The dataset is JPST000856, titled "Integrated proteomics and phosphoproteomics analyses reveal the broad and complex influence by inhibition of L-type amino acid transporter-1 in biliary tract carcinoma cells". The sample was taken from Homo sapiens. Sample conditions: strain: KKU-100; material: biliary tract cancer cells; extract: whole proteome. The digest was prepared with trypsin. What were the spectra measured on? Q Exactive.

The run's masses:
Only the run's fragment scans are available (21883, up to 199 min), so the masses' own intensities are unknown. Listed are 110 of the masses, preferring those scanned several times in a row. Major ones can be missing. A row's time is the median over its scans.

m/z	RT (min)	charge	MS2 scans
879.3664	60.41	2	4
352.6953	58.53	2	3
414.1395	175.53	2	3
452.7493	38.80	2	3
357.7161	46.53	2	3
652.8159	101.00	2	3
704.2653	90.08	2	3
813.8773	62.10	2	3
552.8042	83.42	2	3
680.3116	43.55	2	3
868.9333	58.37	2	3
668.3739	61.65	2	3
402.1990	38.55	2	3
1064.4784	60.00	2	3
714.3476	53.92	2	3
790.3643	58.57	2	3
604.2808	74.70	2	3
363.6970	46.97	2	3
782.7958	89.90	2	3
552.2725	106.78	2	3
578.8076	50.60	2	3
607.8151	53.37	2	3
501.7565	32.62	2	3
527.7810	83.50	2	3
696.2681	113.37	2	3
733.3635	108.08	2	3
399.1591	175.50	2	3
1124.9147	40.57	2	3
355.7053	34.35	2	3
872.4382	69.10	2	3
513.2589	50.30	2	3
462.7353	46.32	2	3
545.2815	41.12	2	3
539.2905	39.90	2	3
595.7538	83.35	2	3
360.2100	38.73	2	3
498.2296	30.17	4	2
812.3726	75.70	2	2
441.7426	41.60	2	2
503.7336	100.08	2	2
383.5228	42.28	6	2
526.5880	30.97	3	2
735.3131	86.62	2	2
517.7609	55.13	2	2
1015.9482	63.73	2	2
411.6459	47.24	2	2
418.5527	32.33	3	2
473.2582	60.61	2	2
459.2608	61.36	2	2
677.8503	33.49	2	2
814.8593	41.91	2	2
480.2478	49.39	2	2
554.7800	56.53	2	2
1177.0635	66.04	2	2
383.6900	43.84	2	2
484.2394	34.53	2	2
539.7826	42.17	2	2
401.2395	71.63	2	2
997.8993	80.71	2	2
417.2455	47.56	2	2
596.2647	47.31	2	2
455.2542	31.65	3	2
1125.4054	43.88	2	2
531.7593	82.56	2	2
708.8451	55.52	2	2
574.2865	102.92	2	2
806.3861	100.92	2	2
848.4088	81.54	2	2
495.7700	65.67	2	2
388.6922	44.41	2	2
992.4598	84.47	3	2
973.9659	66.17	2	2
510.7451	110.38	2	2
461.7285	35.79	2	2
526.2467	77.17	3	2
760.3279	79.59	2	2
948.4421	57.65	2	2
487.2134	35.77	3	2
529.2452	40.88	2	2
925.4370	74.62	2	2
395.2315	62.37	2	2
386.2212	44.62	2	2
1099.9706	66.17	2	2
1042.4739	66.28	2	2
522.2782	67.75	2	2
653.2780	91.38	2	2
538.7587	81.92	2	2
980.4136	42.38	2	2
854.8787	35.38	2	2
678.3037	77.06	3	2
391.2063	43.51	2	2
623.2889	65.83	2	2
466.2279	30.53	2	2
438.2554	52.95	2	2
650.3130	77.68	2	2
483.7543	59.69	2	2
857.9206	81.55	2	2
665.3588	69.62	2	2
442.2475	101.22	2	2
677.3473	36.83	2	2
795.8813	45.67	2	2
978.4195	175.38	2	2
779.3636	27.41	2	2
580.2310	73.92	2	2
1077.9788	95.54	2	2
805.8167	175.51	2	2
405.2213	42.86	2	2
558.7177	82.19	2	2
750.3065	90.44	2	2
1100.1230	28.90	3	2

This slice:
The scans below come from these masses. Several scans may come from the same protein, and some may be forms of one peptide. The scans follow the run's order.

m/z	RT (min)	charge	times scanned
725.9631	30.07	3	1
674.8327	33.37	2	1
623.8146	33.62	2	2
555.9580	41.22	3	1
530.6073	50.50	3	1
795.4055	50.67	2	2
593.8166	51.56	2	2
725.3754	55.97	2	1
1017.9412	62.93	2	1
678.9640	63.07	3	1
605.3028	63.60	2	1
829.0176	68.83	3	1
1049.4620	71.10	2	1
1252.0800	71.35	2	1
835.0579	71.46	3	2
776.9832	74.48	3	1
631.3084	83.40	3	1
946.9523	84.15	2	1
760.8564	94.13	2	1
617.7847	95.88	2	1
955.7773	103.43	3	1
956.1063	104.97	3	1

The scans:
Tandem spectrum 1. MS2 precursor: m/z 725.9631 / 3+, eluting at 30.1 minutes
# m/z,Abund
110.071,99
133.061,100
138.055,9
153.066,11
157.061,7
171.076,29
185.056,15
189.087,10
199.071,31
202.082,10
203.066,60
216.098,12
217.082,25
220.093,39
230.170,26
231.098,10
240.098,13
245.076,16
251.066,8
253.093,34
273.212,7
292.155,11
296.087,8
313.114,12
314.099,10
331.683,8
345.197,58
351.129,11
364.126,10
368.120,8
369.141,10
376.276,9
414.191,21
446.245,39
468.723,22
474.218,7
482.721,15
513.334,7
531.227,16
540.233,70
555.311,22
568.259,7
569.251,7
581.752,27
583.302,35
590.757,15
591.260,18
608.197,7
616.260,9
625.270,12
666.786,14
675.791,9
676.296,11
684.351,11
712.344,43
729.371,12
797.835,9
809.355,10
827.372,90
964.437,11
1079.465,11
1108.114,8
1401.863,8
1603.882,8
Rank 1: (+229.16)-DTHEDHDTSTENTDESN (confidence 0.99)
Annotated peaks: immonium H at 110.071, y1 at 133.061, int. TS-18 at 171.076, int. TS at 189.087, int. DT-18 at 199.071, y2-18 at 202.082, y2-17 at 203.066, int. NT at 216.098, int. DT at 217.082, y2 at 220.093, cleaved tag at 230.170, int. TE at 231.098, int. ED at 245.076, int. DH at 253.093, b3^2+ at 292.155, b1 at 345.197, int. DHD at 368.120, b5^2+ at 414.191, b2 at 446.245, b6^2+ at 482.721, b7-18^2+ at 531.227, b7^2+ at 540.233, a3 at 555.311, b8-18^2+ at 581.752, b3 at 583.302, b8^2+ at 590.757, b8^2+ isotope at 591.260, b9-18^2+ at 625.270, b10-18^2+ at 675.791, b10-18^2+ isotope at 676.296, a4 at 684.351, b4 at 712.344, b12-17^2+ at 797.835, b5-18 at 809.355, b5 at 827.372, b6 at 964.437, b7 at 1079.465

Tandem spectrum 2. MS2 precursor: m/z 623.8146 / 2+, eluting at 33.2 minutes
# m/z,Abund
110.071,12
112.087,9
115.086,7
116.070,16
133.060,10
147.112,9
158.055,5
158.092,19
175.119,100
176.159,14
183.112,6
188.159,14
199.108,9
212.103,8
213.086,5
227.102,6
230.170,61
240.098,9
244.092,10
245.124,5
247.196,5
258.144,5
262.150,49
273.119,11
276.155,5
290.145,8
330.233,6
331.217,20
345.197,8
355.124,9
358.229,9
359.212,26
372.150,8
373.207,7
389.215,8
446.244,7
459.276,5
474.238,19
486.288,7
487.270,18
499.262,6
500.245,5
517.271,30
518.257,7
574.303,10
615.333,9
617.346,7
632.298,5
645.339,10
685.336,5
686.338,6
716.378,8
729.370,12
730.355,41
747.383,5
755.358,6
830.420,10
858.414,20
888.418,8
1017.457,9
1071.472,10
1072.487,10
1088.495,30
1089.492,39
Rank 1: (+229.16)-Q(+0.98)QQDQVDR (confidence 0.95)
Annotated peaks: immonium R-17 at 112.087, y1-17 at 158.092, y1 at 175.119, cleaved tag at 230.170, y2-17 at 273.119, y2 at 290.145, a1 at 331.217, b1 at 359.212, int. QQD at 372.150, y3 at 389.215, a2 at 459.276, b2 at 487.270, y4-18 at 499.262, y4-17 at 500.245, y4 at 517.271, b3 at 615.333, y5 at 632.298, b4 at 730.355, a5 at 830.420, b5 at 858.414, y7 at 888.418

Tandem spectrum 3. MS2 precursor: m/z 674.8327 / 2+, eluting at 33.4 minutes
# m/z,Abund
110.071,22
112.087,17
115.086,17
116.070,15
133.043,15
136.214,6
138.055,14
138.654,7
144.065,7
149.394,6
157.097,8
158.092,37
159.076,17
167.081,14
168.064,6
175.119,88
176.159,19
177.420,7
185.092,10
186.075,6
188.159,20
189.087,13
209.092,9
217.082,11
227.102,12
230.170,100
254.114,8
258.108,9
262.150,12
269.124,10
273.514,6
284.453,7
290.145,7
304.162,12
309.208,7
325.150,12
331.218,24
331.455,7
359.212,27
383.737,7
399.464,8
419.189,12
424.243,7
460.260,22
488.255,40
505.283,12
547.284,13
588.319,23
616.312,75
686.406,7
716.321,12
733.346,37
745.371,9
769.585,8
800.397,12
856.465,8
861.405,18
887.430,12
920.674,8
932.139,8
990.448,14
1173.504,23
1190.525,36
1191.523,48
Rank 1: (+229.16)-EQ(+0.98)QPSSASER (confidence 0.99)
Annotated peaks: immonium R-17 at 112.087, int. PS-28 at 157.097, y1-17 at 158.092, int. SA at 159.076, int. PS-18 at 167.081, y1 at 175.119, int. PS at 185.092, int. SE-28 at 189.087, int. SE at 217.082, cleaved tag at 230.170, int. Q(+0.98)Q at 258.108, y2 at 304.162, a1 at 331.218, b1 at 359.212, a2 at 460.260, b2 at 488.255, a3 at 588.319, b3 at 616.312, y7-17 at 716.321, y7 at 733.346, b5 at 800.397, y8 at 861.405, b6 at 887.430, y9 at 990.448

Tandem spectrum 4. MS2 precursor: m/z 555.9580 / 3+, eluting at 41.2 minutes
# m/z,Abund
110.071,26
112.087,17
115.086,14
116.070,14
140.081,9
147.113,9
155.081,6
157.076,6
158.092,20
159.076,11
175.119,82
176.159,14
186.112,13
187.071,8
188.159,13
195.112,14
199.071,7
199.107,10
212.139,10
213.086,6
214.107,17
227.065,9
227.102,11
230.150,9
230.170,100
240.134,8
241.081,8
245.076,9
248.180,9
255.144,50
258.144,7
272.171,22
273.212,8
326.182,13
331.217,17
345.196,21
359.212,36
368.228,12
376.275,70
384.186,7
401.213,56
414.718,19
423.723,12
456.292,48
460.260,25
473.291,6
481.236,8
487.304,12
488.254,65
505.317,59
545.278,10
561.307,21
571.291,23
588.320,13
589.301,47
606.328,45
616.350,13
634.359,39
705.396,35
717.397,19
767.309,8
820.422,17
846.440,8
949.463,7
Rank 1: EETK(+229.16)EDAEEK(+229.16) (confidence 0.99)
Annotated peaks: cleaved tag at 230.170, b2-18 at 241.081, y1 at 376.275, b5-18^2+ at 414.718, b5^2+ at 423.723, b6^2+ at 481.236, y2-18 at 487.304, y2 at 505.317, y3-18 at 616.350, y3 at 634.359, y4 at 705.396, b4 at 717.397, y5 at 820.422, b5 at 846.440, y6 at 949.463

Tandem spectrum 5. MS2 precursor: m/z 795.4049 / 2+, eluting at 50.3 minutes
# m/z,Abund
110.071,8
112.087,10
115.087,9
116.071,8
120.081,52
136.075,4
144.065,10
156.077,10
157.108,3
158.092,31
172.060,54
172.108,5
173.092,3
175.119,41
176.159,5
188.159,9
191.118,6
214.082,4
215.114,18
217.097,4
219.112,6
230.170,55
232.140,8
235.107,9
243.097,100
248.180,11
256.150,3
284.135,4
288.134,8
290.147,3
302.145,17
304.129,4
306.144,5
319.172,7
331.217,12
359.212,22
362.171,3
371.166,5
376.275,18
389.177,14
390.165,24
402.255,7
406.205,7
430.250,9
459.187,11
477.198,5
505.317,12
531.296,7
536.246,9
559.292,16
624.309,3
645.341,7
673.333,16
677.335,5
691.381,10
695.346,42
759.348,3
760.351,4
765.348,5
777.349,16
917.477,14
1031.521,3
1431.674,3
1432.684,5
Rank 1: (+229.16)-EAENPEGEEK(+229.16) (confidence 0.99)
Annotated peaks: cleaved tag at 230.170, a1 at 331.217, b1 at 359.212, y1 at 376.275, a2 at 402.255, b2 at 430.250, y2 at 505.317, a3 at 531.296, b3 at 559.292, a4 at 645.341, b4 at 673.333, y4 at 691.381, y6 at 917.477, y7 at 1031.521

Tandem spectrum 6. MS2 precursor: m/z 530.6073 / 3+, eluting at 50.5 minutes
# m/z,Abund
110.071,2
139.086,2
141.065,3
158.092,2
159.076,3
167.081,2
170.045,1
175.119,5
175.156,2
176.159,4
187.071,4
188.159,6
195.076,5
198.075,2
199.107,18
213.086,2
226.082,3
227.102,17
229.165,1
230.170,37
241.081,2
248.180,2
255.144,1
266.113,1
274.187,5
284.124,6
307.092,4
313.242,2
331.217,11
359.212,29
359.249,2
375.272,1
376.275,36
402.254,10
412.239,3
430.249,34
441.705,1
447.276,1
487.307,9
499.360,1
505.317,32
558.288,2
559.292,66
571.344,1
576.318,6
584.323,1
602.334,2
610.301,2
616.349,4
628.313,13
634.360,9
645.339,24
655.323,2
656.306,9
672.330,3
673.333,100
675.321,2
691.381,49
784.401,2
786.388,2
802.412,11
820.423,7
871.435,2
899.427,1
Same neutral mass as scan 5, at another charge and at about the same time. The peaks in common include that scan's b1, b2, b3, b4, y1, y2 and y4.
Rank 1: (+229.16)-EAENPEGEEK(+229.16) (confidence 0.99)
Annotated peaks: int. EG-28 at 159.076, int. EG at 187.071, int. PE-28 at 199.107, int. PE at 227.102, cleaved tag at 230.170, int. PEG-18 at 266.113, int. PEG at 284.124, a1 at 331.217, b1 at 359.212, y1-17 at 359.249, y1 at 376.275, a2 at 402.254, b2-18 at 412.239, b2 at 430.249, y2-18 at 487.307, y2 at 505.317, b3 at 559.292, y3-18 at 616.349, y3 at 634.360, a4 at 645.339, b4-18 at 655.323, b4-17 at 656.306, b4 at 673.333, y4 at 691.381, y5-18 at 802.412, y5 at 820.423, a6 at 871.435, b6 at 899.427

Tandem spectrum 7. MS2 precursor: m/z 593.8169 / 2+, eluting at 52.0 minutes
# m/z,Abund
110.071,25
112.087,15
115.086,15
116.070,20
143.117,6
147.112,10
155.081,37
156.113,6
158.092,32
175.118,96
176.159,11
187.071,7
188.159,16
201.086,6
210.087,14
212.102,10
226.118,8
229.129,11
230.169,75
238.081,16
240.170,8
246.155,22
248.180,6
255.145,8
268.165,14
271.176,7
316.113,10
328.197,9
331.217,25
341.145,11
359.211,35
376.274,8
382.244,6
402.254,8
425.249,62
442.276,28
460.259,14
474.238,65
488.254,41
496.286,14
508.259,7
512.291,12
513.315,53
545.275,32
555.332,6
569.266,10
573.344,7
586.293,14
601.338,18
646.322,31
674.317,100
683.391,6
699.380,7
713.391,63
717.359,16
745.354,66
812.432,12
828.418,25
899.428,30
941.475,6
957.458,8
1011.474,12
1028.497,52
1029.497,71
Rank 1: (+229.16)-EDAEAPGIR (confidence 0.99)
Annotated peaks: immonium R-17 at 112.087, int. PG at 155.081, y1-17 at 158.092, y1 at 175.118, int. DA at 187.071, int. AE at 201.086, int. APG at 226.118, cleaved tag at 230.169, int. PGI at 268.165, y2-17 at 271.176, int. DAE at 316.113, y3-17 at 328.197, a1 at 331.217, b1 at 359.211, y4-17 at 425.249, y4 at 442.276, b2 at 474.238, y5-17 at 496.286, y5 at 513.315, b3 at 545.275, a4 at 646.322, b4 at 674.317, y7 at 713.391, a5 at 717.359, b5 at 745.354, y8 at 828.418, b7 at 899.428

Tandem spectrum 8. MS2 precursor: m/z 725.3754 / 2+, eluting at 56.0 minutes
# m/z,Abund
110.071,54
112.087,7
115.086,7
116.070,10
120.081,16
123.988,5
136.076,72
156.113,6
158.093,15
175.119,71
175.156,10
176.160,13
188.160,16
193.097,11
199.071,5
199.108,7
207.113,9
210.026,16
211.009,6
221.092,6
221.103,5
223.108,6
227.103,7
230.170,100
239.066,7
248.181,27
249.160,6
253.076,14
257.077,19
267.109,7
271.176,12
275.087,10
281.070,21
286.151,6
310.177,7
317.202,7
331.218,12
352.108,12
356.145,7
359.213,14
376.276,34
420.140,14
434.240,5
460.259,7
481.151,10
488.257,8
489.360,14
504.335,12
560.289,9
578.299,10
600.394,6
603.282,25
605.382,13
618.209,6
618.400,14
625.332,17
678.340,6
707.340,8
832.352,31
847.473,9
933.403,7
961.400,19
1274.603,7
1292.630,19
Rank 1: (+229.16)-EEDNDEIK(+229.16) (confidence 0.99)
Annotated peaks: cleaved tag at 230.170, a1 at 331.218, b1 at 359.213, y1 at 376.276, a2 at 460.259, b2 at 488.257, y2 at 489.360, y3-18 at 600.394, b3 at 603.282, y3 at 618.400, b5 at 832.352, y5 at 847.473, a6 at 933.403, b6 at 961.400

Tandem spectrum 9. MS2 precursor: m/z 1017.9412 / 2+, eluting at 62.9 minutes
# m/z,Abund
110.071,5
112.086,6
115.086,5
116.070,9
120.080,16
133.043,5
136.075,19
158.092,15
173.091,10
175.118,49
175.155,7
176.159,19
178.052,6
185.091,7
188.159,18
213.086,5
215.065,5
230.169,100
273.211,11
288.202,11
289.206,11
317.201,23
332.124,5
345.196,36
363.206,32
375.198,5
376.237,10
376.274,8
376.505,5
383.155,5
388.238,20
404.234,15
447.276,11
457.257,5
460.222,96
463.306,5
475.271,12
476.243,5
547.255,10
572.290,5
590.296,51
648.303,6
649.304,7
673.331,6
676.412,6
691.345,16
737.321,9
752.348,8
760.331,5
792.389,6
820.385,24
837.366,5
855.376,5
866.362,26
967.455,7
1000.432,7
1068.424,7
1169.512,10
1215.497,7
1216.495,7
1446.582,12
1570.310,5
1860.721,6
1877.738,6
Rank 1: (+229.16)-SSADTEFSDEC(+57.02)TTAER (confidence 0.99)
Annotated peaks: immonium R-17 at 112.086, immonium F at 120.080, immonium C(cam) at 133.043, y1-17 at 158.092, y1 at 175.118, cleaved tag at 230.169, a1 at 289.206, b1 at 317.201, y3 at 375.198, a2 at 376.237, b2 at 404.234, a3 at 447.276, b3-18 at 457.257, b3 at 475.271, y4 at 476.243, b4-18 at 572.290, b4 at 590.296, b5-18 at 673.331, b5 at 691.345, y6 at 737.321, a6 at 792.389, b6 at 820.385, y7 at 866.362, b7 at 967.455, y9 at 1068.424, b9 at 1169.512, y10 at 1215.497, y10 isotope at 1216.495

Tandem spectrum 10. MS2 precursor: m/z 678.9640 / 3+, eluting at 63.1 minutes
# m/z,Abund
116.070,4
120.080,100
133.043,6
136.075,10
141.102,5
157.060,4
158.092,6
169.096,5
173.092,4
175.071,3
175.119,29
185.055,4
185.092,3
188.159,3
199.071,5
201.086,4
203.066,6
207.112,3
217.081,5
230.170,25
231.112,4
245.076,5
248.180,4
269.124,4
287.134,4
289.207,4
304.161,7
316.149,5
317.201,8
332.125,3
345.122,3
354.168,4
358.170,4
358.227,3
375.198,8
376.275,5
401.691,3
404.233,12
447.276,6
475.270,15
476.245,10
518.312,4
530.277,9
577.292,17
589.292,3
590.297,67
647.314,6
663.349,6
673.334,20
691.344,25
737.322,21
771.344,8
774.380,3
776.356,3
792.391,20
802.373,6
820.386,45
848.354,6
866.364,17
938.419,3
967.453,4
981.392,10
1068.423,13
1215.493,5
The same neutral mass as scan 9, in a different charge state and at about the same time. Shared peaks include that scan's b7, y1, y3, y4, y6, y7, y9 and y10.
Rank 1: (+229.16)-SSADTEFSDEC(+57.02)TTAER (confidence 0.99)
Annotated peaks: immonium F at 120.080, immonium C(cam) at 133.043, y1-17 at 158.092, int. TA at 173.092, int. SD-28 at 175.071, y1 at 175.119, int. SD-18 at 185.055, int. DT-18 at 199.071, int. AE at 201.086, int. SD at 203.066, int. DT at 217.081, cleaved tag at 230.170, int. DE at 245.076, y2-17 at 287.134, a1 at 289.207, y2 at 304.161, b1 at 317.201, y3-17 at 358.170, y3 at 375.198, b2 at 404.233, a3 at 447.276, b3 at 475.270, y4 at 476.245, y5 at 577.292, b4 at 590.297, a5 at 663.349, b5-18 at 673.334, b5 at 691.344, y6 at 737.322, a6 at 792.391, b6-18 at 802.373, b6 at 820.386, y7-18 at 848.354, y7 at 866.364, b7 at 967.453, y8 at 981.392, y9 at 1068.423, y10 at 1215.493

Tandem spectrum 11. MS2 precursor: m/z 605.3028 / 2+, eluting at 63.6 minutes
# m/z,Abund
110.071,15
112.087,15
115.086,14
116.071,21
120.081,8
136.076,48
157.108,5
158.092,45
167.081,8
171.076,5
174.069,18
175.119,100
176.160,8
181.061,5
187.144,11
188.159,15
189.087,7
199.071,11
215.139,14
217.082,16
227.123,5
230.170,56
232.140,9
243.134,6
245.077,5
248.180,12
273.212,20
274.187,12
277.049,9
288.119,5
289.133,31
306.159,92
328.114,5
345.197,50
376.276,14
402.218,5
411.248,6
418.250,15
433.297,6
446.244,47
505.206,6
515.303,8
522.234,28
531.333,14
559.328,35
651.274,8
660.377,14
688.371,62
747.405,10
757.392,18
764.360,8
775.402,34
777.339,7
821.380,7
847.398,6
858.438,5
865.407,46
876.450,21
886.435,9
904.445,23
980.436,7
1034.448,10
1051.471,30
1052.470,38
Rank 1: (+229.16)-DTLESEMR (confidence 0.99)
Annotated peaks: immonium R-17 at 112.087, y1-18 at 157.108, y1-17 at 158.092, y1 at 175.119, int. TL-28 at 187.144, int. ES-28 at 189.087, int. ES-18 at 199.071, int. TL at 215.139, int. ES at 217.082, cleaved tag at 230.170, int. LE at 243.134, y2-17 at 289.133, y2 at 306.159, b1 at 345.197, a2 at 418.250, b2 at 446.244, y4-17 at 505.206, y4 at 522.234, a3 at 531.333, b3 at 559.328, y5 at 651.274, a4 at 660.377, b4 at 688.371, a5 at 747.405, b5-18 at 757.392, y6 at 764.360, b5 at 775.402, y7-18 at 847.398, y7 at 865.407, a6 at 876.450, b6-18 at 886.435, b6 at 904.445

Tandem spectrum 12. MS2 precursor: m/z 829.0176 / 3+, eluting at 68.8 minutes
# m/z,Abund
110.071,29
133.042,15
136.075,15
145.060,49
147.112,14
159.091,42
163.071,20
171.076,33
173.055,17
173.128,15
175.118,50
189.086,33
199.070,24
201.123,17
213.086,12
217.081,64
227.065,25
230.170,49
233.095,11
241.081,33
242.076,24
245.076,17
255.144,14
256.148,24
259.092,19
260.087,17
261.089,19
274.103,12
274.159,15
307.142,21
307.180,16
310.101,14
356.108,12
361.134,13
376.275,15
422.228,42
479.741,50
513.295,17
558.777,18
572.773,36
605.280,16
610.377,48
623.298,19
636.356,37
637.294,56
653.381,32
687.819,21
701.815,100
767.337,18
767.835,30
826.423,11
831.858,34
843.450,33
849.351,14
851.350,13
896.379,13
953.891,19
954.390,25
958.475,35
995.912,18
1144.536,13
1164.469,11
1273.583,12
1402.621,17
Rank 1: (+229.16)-RSGPTDDGEEEMEEDTVTN(+0.98)GS (confidence 0.90)
Annotated peaks: y2-18 at 145.060, y2 at 163.071, cleaved tag at 230.170, y3-18 at 260.087, int. TN(+0.98)G at 274.103, y4-18 at 361.134, b6^2+ at 422.228, b7^2+ at 479.741, b3-17 at 513.295, b9^2+ at 572.773, b10^2+ at 637.294, b11^2+ at 701.815, b12^2+ at 767.337, b12^2+ isotope at 767.835, b6-17 at 826.423, b13^2+ at 831.858, b6 at 843.450, b14^2+ at 896.379, b15^2+ at 953.891, b15^2+ isotope at 954.390, b7 at 958.475, b9 at 1144.536, b10 at 1273.583, b11 at 1402.621

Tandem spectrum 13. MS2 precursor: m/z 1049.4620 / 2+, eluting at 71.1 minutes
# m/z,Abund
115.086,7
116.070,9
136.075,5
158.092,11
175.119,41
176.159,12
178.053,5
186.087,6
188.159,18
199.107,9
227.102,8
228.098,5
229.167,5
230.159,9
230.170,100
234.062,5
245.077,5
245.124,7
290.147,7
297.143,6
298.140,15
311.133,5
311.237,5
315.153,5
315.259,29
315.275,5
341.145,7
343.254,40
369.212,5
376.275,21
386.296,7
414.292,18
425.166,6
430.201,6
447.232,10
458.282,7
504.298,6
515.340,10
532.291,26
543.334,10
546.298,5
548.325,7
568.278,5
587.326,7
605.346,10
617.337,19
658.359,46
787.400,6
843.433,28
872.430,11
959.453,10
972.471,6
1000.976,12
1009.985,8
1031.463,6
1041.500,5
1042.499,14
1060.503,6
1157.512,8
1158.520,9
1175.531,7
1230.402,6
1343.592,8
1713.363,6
Rank 1: (+229.16)-LAEDEGDS(+79.97)EPEAVGQSR (confidence 0.99)
Annotated peaks: y1-17 at 158.092, y1 at 175.119, int. GQ at 186.087, int. EP-28 at 199.107, int. EP at 227.102, cleaved tag at 230.170, int. ED at 245.077, y2-17 at 245.124, int. PEA at 298.140, a1 at 315.259, b1 at 343.254, a2 at 386.296, b2 at 414.292, y4-17 at 430.201, y4 at 447.232, a3 at 515.340, b3 at 543.334, y5 at 546.298, y6 at 617.337, b4 at 658.359, b5 at 787.400, y8 at 843.433, b7 at 959.453, y9 at 972.471, y10-98 at 1041.500, b9-98 at 1157.512, b9-98 isotope at 1158.520

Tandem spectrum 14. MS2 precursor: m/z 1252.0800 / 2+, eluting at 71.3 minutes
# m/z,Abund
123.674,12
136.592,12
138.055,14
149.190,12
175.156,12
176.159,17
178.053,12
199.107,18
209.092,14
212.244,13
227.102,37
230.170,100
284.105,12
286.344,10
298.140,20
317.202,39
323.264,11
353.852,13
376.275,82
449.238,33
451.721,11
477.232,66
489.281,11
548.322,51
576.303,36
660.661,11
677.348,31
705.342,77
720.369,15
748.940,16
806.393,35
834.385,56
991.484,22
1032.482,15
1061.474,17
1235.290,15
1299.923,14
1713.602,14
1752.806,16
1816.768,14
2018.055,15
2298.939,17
Rank 1: (+229.16)-SC(+57.02)VEEPEPEPEAAEGDGDK(+229.16) (confidence 0.99)
Annotated peaks: int. EP-28 at 199.107, int. EP-18 at 209.092, int. EP at 227.102, cleaved tag at 230.170, int. PEA at 298.140, b1 at 317.202, y1 at 376.275, a2 at 449.238, b2 at 477.232, y3 at 548.322, b3 at 576.303, a4 at 677.348, b4 at 705.342, y5 at 720.369, a5 at 806.393, b5 at 834.385, y8 at 991.484

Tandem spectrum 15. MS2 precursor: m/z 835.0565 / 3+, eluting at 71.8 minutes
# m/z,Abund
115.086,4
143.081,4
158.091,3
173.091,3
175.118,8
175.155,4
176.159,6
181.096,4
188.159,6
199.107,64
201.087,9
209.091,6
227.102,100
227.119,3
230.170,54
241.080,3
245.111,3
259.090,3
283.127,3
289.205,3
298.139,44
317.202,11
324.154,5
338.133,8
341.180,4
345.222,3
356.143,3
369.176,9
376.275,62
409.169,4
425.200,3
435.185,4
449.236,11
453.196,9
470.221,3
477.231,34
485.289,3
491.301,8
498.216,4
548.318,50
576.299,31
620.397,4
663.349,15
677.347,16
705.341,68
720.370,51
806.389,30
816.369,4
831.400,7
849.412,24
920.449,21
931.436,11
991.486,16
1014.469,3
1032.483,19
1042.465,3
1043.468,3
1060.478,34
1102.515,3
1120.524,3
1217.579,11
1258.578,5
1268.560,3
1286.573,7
The same neutral mass as scan 14, at another charge. Shared peaks include scan 14's b1, b2, b3, b4, y1, y3, y5 and y8.
Rank 1: (+229.16)-SC(+57.02)VEEPEPEPEAAEGDGDK(+229.16) (confidence 0.99)
Annotated peaks: int. AA-28 at 115.086, int. AA at 143.081, int. EA-28 at 173.091, int. EP-28 at 199.107, int. EA at 201.087, int. EP-18 at 209.091, int. EP at 227.102, cleaved tag at 230.170, int. EE-18 at 241.080, int. EE at 259.090, a1 at 289.205, int. PEA at 298.139, b1 at 317.202, int. PEP at 324.154, int. EEP-18 at 338.133, int. EEP at 356.143, int. PEAA at 369.176, y1 at 376.275, a2 at 449.236, int. EPEP at 453.196, b2 at 477.231, y2 at 491.301, int. PEAAE at 498.216, y3 at 548.318, b3 at 576.299, y4 at 663.349, a4 at 677.347, b4 at 705.341, y5 at 720.370, b5-18 at 816.369, y6-18 at 831.400, y6 at 849.412, y7 at 920.449, b6 at 931.436, y8 at 991.486, a7 at 1032.483, b7-18 at 1042.465, b7-18 isotope at 1043.468, b7 at 1060.478, y9-18 at 1102.515, y9 at 1120.524, y10 at 1217.579, a9 at 1258.578, b9-18 at 1268.560, b9 at 1286.573

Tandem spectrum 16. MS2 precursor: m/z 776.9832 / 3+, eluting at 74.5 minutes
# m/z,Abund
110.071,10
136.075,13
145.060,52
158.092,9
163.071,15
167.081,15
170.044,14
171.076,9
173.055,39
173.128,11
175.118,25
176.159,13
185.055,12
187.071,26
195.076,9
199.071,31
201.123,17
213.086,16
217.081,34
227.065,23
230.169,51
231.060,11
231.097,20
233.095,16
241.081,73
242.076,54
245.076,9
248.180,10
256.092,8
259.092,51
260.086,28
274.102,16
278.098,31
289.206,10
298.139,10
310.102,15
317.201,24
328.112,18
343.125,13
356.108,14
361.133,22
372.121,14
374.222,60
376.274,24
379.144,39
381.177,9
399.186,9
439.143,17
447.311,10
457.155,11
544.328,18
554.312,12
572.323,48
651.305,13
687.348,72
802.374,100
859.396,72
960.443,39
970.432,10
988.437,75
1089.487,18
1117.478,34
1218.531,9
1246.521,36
Compared with scan 12, this peptide measures about 156.10 Da lighter. Recurring here: scan 12's y2. Shifted by that mass: scan 12's b6 to 687.348 (b5 here), b7 to 802.374 (b6 here), b9 to 988.437 (b8 here), b10 to 1117.478 (b9 here), b11 to 1246.521 (b10 here).
Rank 1: (+229.16)-SGPTDDGEEEMEEDTVTN(+0.98)GS (confidence 0.90)
Annotated peaks: y2-18 at 145.060, y2 at 163.071, int. DG at 173.055, int. TV-28 at 173.128, int. GE at 187.071, int. TD-18 at 199.071, int. TV at 201.123, int. TD at 217.081, int. ED-18 at 227.065, cleaved tag at 230.169, int. DD at 231.060, int. EE-28 at 231.097, int. EE-18 at 241.081, int. ED at 245.076, int. TN(+0.98)G-18 at 256.092, int. EE at 259.092, y3-18 at 260.086, int. TN(+0.98)G at 274.102, y3 at 278.098, a1 at 289.206, b1 at 317.201, y4-18 at 361.133, b2 at 374.222, y4 at 379.144, a4 at 544.328, b4-18 at 554.312, b4 at 572.323, b5 at 687.348, b6 at 802.374, b7 at 859.396, a8 at 960.443, b8-18 at 970.432, b8 at 988.437, a9 at 1089.487, b9 at 1117.478, a10 at 1218.531, b10 at 1246.521

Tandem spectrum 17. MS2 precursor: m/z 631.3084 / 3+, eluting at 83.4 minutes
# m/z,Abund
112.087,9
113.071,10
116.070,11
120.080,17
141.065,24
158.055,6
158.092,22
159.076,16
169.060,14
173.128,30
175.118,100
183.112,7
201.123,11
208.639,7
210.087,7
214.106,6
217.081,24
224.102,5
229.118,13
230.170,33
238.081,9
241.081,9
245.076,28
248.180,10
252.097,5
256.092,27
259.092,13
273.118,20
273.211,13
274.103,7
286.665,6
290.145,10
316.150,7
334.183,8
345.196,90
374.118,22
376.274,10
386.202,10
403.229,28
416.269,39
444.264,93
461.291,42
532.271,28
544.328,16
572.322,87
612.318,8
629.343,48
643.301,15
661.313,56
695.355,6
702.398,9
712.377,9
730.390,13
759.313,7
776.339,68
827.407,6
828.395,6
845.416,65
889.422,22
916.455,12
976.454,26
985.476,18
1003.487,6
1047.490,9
Rank 1: (+229.16)-DVQGTDASLDEELDR (confidence 0.99)
Annotated peaks: immonium R-17 at 112.087, int. GT-18 at 141.065, y1-17 at 158.092, int. GT at 159.076, int. SL-28 at 173.128, y1 at 175.118, int. SL-18 at 183.112, int. SL at 201.123, int. TD at 217.081, int. LD at 229.118, cleaved tag at 230.170, int. EE-18 at 241.081, int. DE at 245.076, int. GTD-18 at 256.092, int. EE at 259.092, y2-17 at 273.118, int. GTD at 274.103, y2 at 290.145, int. SLD at 316.150, b1 at 345.196, int. DEE at 374.118, y3-17 at 386.202, y3 at 403.229, a2 at 416.269, b2 at 444.264, y4 at 532.271, a3 at 544.328, b3 at 572.322, b4-17 at 612.318, b4 at 629.343, y5-18 at 643.301, y5 at 661.313, a5 at 702.398, b5-18 at 712.377, b5 at 730.390, y6-17 at 759.313, y6 at 776.339, b6-18 at 827.407, b6-17 at 828.395, b6 at 845.416, y7 at 889.422, b7 at 916.455, y8 at 976.454, b8-18 at 985.476, b8 at 1003.487, y9 at 1047.490

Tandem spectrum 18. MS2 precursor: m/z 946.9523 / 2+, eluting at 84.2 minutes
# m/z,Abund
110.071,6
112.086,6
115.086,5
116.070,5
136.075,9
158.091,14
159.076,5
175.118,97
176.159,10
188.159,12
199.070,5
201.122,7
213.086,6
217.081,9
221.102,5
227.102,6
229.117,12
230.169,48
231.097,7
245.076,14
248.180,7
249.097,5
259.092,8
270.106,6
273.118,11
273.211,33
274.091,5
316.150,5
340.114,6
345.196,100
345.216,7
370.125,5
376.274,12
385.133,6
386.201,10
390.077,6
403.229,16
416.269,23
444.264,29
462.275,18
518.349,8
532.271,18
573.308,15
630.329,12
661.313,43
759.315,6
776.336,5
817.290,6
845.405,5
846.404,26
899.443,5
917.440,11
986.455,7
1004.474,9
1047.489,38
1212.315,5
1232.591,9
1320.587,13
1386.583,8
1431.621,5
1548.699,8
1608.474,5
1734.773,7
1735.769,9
Compared with scan 17, the neutral mass is about 0.99 Da heavier. Shared peaks include scan 17's b1, b2, y1, y3, y4, y5, y6 and y9. Moved by the same mass: scan 17's b3 to 573.308, b4 to 630.329, b6 to 846.404, b7 to 917.440, b8 to 1004.474.
Rank 1: (+229.16)-DVQ(+0.98)GTDASLDEELDR (confidence 0.99)
Annotated peaks: immonium R-17 at 112.086, y1-17 at 158.091, int. GT at 159.076, y1 at 175.118, int. TD-18 at 199.070, int. SL at 201.122, int. TD at 217.081, int. VQ(+0.98) at 229.117, cleaved tag at 230.169, int. EE-28 at 231.097, int. DE at 245.076, int. EE at 259.092, y2-17 at 273.118, int. SLD at 316.150, b1 at 345.196, y3-17 at 386.201, y3 at 403.229, a2 at 416.269, b2 at 444.264, y4 at 532.271, b3 at 573.308, b4 at 630.329, y5 at 661.313, y6-17 at 759.315, y6 at 776.336, b6 at 846.404, b7 at 917.440, b8-18 at 986.455, b8 at 1004.474, y9 at 1047.489, b10 at 1232.591, y12 at 1320.587, y13-18 at 1431.621, y14 at 1548.699

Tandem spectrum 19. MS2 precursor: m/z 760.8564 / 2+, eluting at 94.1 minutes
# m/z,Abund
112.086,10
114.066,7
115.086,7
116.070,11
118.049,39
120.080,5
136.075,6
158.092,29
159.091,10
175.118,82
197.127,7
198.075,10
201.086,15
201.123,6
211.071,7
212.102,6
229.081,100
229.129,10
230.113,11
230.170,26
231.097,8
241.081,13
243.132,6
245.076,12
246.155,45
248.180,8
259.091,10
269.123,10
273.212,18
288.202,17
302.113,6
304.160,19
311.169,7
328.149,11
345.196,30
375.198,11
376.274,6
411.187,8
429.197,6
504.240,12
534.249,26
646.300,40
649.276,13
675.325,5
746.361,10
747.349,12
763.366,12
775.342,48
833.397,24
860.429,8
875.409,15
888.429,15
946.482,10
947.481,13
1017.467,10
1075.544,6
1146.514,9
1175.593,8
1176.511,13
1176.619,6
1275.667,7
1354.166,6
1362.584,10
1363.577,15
Rank 1: (+229.16)-DWDELEEEAR (confidence 0.99)
Annotated peaks: immonium R-17 at 112.086, y1-17 at 158.092, immonium W at 159.091, y1 at 175.118, y2-17 at 229.129, cleaved tag at 230.170, y2 at 246.155, b1 at 345.196, y3 at 375.198, y7-18^2+ at 429.197, y4 at 504.240, b3 at 646.300, y6 at 746.361, a4 at 747.349, b4 at 775.342, a5 at 860.429, y7 at 875.409, b5 at 888.429, b6 at 1017.467, b7 at 1146.514, y9 at 1176.511

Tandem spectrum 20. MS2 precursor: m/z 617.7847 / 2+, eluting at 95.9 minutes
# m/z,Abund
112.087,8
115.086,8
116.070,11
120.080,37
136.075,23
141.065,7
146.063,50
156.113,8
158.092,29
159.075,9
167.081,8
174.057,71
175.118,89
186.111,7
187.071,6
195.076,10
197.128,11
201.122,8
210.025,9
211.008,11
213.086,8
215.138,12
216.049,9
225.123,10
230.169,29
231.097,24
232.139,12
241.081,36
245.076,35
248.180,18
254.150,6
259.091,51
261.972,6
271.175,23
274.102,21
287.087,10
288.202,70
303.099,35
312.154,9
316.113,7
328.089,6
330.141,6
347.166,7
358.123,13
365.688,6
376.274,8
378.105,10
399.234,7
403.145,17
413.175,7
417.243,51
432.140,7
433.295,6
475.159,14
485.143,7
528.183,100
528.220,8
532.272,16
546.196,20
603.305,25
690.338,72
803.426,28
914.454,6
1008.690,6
Rank 1: (+42.01)-MEELSADEIR (confidence 0.99)
Annotated peaks: immonium R-17 at 112.087, int. SA-18 at 141.065, a1 at 146.063, y1-17 at 158.092, int. SA at 159.075, b1 at 174.057, y1 at 175.118, int. AD at 187.071, int. LS at 201.122, int. EE-28 at 231.097, int. EE-18 at 241.081, int. DE at 245.076, int. EE at 259.091, y2-17 at 271.175, int. SAD at 274.102, y2 at 288.202, b2 at 303.099, int. ADE at 316.113, y3-18 at 399.234, int. SADE at 403.145, y3 at 417.243, b3 at 432.140, y4 at 532.272, y5 at 603.305, y6 at 690.338, y7 at 803.426, y8-18 at 914.454

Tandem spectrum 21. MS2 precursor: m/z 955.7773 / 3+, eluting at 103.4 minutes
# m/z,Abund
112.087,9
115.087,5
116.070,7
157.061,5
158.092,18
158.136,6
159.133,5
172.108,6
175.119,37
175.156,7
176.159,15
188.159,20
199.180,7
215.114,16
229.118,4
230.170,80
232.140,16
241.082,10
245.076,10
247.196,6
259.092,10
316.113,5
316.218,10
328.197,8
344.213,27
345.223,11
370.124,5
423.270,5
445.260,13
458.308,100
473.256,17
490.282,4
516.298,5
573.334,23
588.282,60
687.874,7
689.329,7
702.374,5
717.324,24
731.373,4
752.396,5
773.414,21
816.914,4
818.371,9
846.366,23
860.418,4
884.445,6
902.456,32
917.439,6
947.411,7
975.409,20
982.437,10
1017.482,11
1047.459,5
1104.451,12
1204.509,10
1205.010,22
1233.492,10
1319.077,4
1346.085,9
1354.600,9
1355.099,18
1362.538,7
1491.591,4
Rank 1: (+229.16)-NEDEEEEEEEK(+229.16)DEAEDLLGR (confidence 0.99)
Annotated peaks: immonium R-17 at 112.087, y1-17 at 158.092, y1 at 175.119, y2-17 at 215.114, int. DL at 229.118, cleaved tag at 230.170, y2 at 232.140, int. EE-18 at 241.082, int. ED at 245.076, int. EE at 259.092, int. DEA at 316.113, a1 at 316.218, y3-17 at 328.197, b1 at 344.213, y3 at 345.223, a2 at 445.260, y4 at 458.308, b2 at 473.256, y5 at 573.334, b3 at 588.282, y10^2+ at 687.874, a4 at 689.329, y6 at 702.374, b4 at 717.324, int. EEK(+229.16)D at 731.373, y11^2+ at 752.396, y7 at 773.414, y12^2+ at 816.914, a5 at 818.371, b5 at 846.366, y8-18 at 884.445, y8 at 902.456, a6 at 947.411, b6 at 975.409, b12^2+ at 982.437, y9 at 1017.482, b7 at 1104.451, b16^2+ at 1204.509, b16^2+ isotope at 1205.010, b8 at 1233.492, b9 at 1362.538, b10 at 1491.591

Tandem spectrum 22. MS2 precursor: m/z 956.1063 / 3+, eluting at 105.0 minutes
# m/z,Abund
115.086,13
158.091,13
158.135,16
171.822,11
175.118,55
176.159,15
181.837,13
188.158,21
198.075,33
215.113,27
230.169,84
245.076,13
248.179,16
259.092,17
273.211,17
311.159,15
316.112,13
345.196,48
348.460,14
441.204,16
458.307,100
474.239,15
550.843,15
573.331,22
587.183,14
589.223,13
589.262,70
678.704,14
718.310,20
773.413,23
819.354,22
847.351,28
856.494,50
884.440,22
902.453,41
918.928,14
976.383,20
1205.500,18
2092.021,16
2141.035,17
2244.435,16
Compared with scan 21, the neutral mass is about 0.99 Da heavier. Recurring here: that scan's y1, y4, y5, y7 and y8. Shifted by that mass: that scan's b1 to 345.196, b2 to 474.239, b3 to 589.262, b4 to 718.310, b5 to 847.351.
Rank 1: (+229.16)-N(+0.98)EDEEEEEEEK(+229.16)DEAEDLLGR (confidence 0.99)
Annotated peaks: y1-17 at 158.091, y1 at 175.118, y2-17 at 215.113, cleaved tag at 230.169, int. ED at 245.076, int. EE at 259.092, int. DEA at 316.112, b1 at 345.196, y4 at 458.307, b2 at 474.239, y5 at 573.331, b3 at 589.262, b4 at 718.310, y7 at 773.413, a5 at 819.354, b5 at 847.351, y8-18 at 884.440, y8 at 902.453, b6 at 976.383

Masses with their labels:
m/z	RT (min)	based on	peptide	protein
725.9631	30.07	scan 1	(+229.16)-DTHEDHDTSTENTDESN	RANBP1
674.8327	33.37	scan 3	(+229.16)-EQ(+0.98)QPSSASER	TPR
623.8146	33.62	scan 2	(+229.16)-Q(+0.98)QQDQVDR	NONO
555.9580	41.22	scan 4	EETK(+229.16)EDAEEK(+229.16)	RANBP1
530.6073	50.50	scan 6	(+229.16)-EAENPEGEEK(+229.16)	HDGF
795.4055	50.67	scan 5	(+229.16)-EAENPEGEEK(+229.16)	HDGF
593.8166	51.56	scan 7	(+229.16)-EDAEAPGIR	HDGF
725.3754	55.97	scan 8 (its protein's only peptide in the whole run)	(+229.16)-EEDNDEIK(+229.16)	CHORDC1 (rests on one peptide)
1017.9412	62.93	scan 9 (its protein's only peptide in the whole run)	(+229.16)-SSADTEFSDEC(+57.02)TTAER	YTHDC2 (rests on one peptide)
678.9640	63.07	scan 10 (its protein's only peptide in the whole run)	(+229.16)-SSADTEFSDEC(+57.02)TTAER	YTHDC2 (rests on one peptide)
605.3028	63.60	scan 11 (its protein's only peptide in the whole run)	(+229.16)-DTLESEMR	DNAJC13 (rests on one peptide)
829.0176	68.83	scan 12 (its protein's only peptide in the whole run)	(+229.16)-RSGPTDDGEEEMEEDTVTN(+0.98)GS	SNRPA1 (rests on one peptide)
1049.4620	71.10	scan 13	(+229.16)-LAEDEGDS(+79.97)EPEAVGQSR	BAZ1B
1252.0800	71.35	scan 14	(+229.16)-SC(+57.02)VEEPEPEPEAAEGDGDK(+229.16)	HDGF
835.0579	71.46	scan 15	(+229.16)-SC(+57.02)VEEPEPEPEAAEGDGDK(+229.16)	HDGF
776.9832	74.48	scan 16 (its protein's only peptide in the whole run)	(+229.16)-SGPTDDGEEEMEEDTVTN(+0.98)GS	SNRPA1 (rests on one peptide)
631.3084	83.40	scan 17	(+229.16)-DVQGTDASLDEELDR	STOML2
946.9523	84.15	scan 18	(+229.16)-DVQ(+0.98)GTDASLDEELDR	STOML2
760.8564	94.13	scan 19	(+229.16)-DWDELEEEAR	SUPT16H
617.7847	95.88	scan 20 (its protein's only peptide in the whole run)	(+42.01)-MEELSADEIR	UBE4B (rests on one peptide)
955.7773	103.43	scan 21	(+229.16)-NEDEEEEEEEK(+229.16)DEAEDLLGR	SUPT16H
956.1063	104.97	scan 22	(+229.16)-N(+0.98)EDEEEEEEEK(+229.16)DEAEDLLGR	SUPT16H

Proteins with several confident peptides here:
- Scans 1 and 4: 2 peptides of Ran-specific GTPase-activating protein (RANBP1, P43487). These scans cover residues 6-22 and 191-200 of its 201 residues.
- Scans 5, 6, 7, 14 and 15: 3 peptides of Hepatoma-derived growth factor (HDGF, P51858). These scans cover residues 107-125, 171-180 and 227-235 of its 240 residues.
- Scans 12 and 16: 2 peptides of U2 small nuclear ribonucleoprotein A' (SNRPA1, P09661). These scans cover residues 235-255 of its 255 residues.
- Scans 19, 21 and 22: 2 peptides of FACT complex subunit SPT16 (SUPT16H, Q9Y5B9). These scans cover residues 434-453 and 989-998 of its 1047 residues.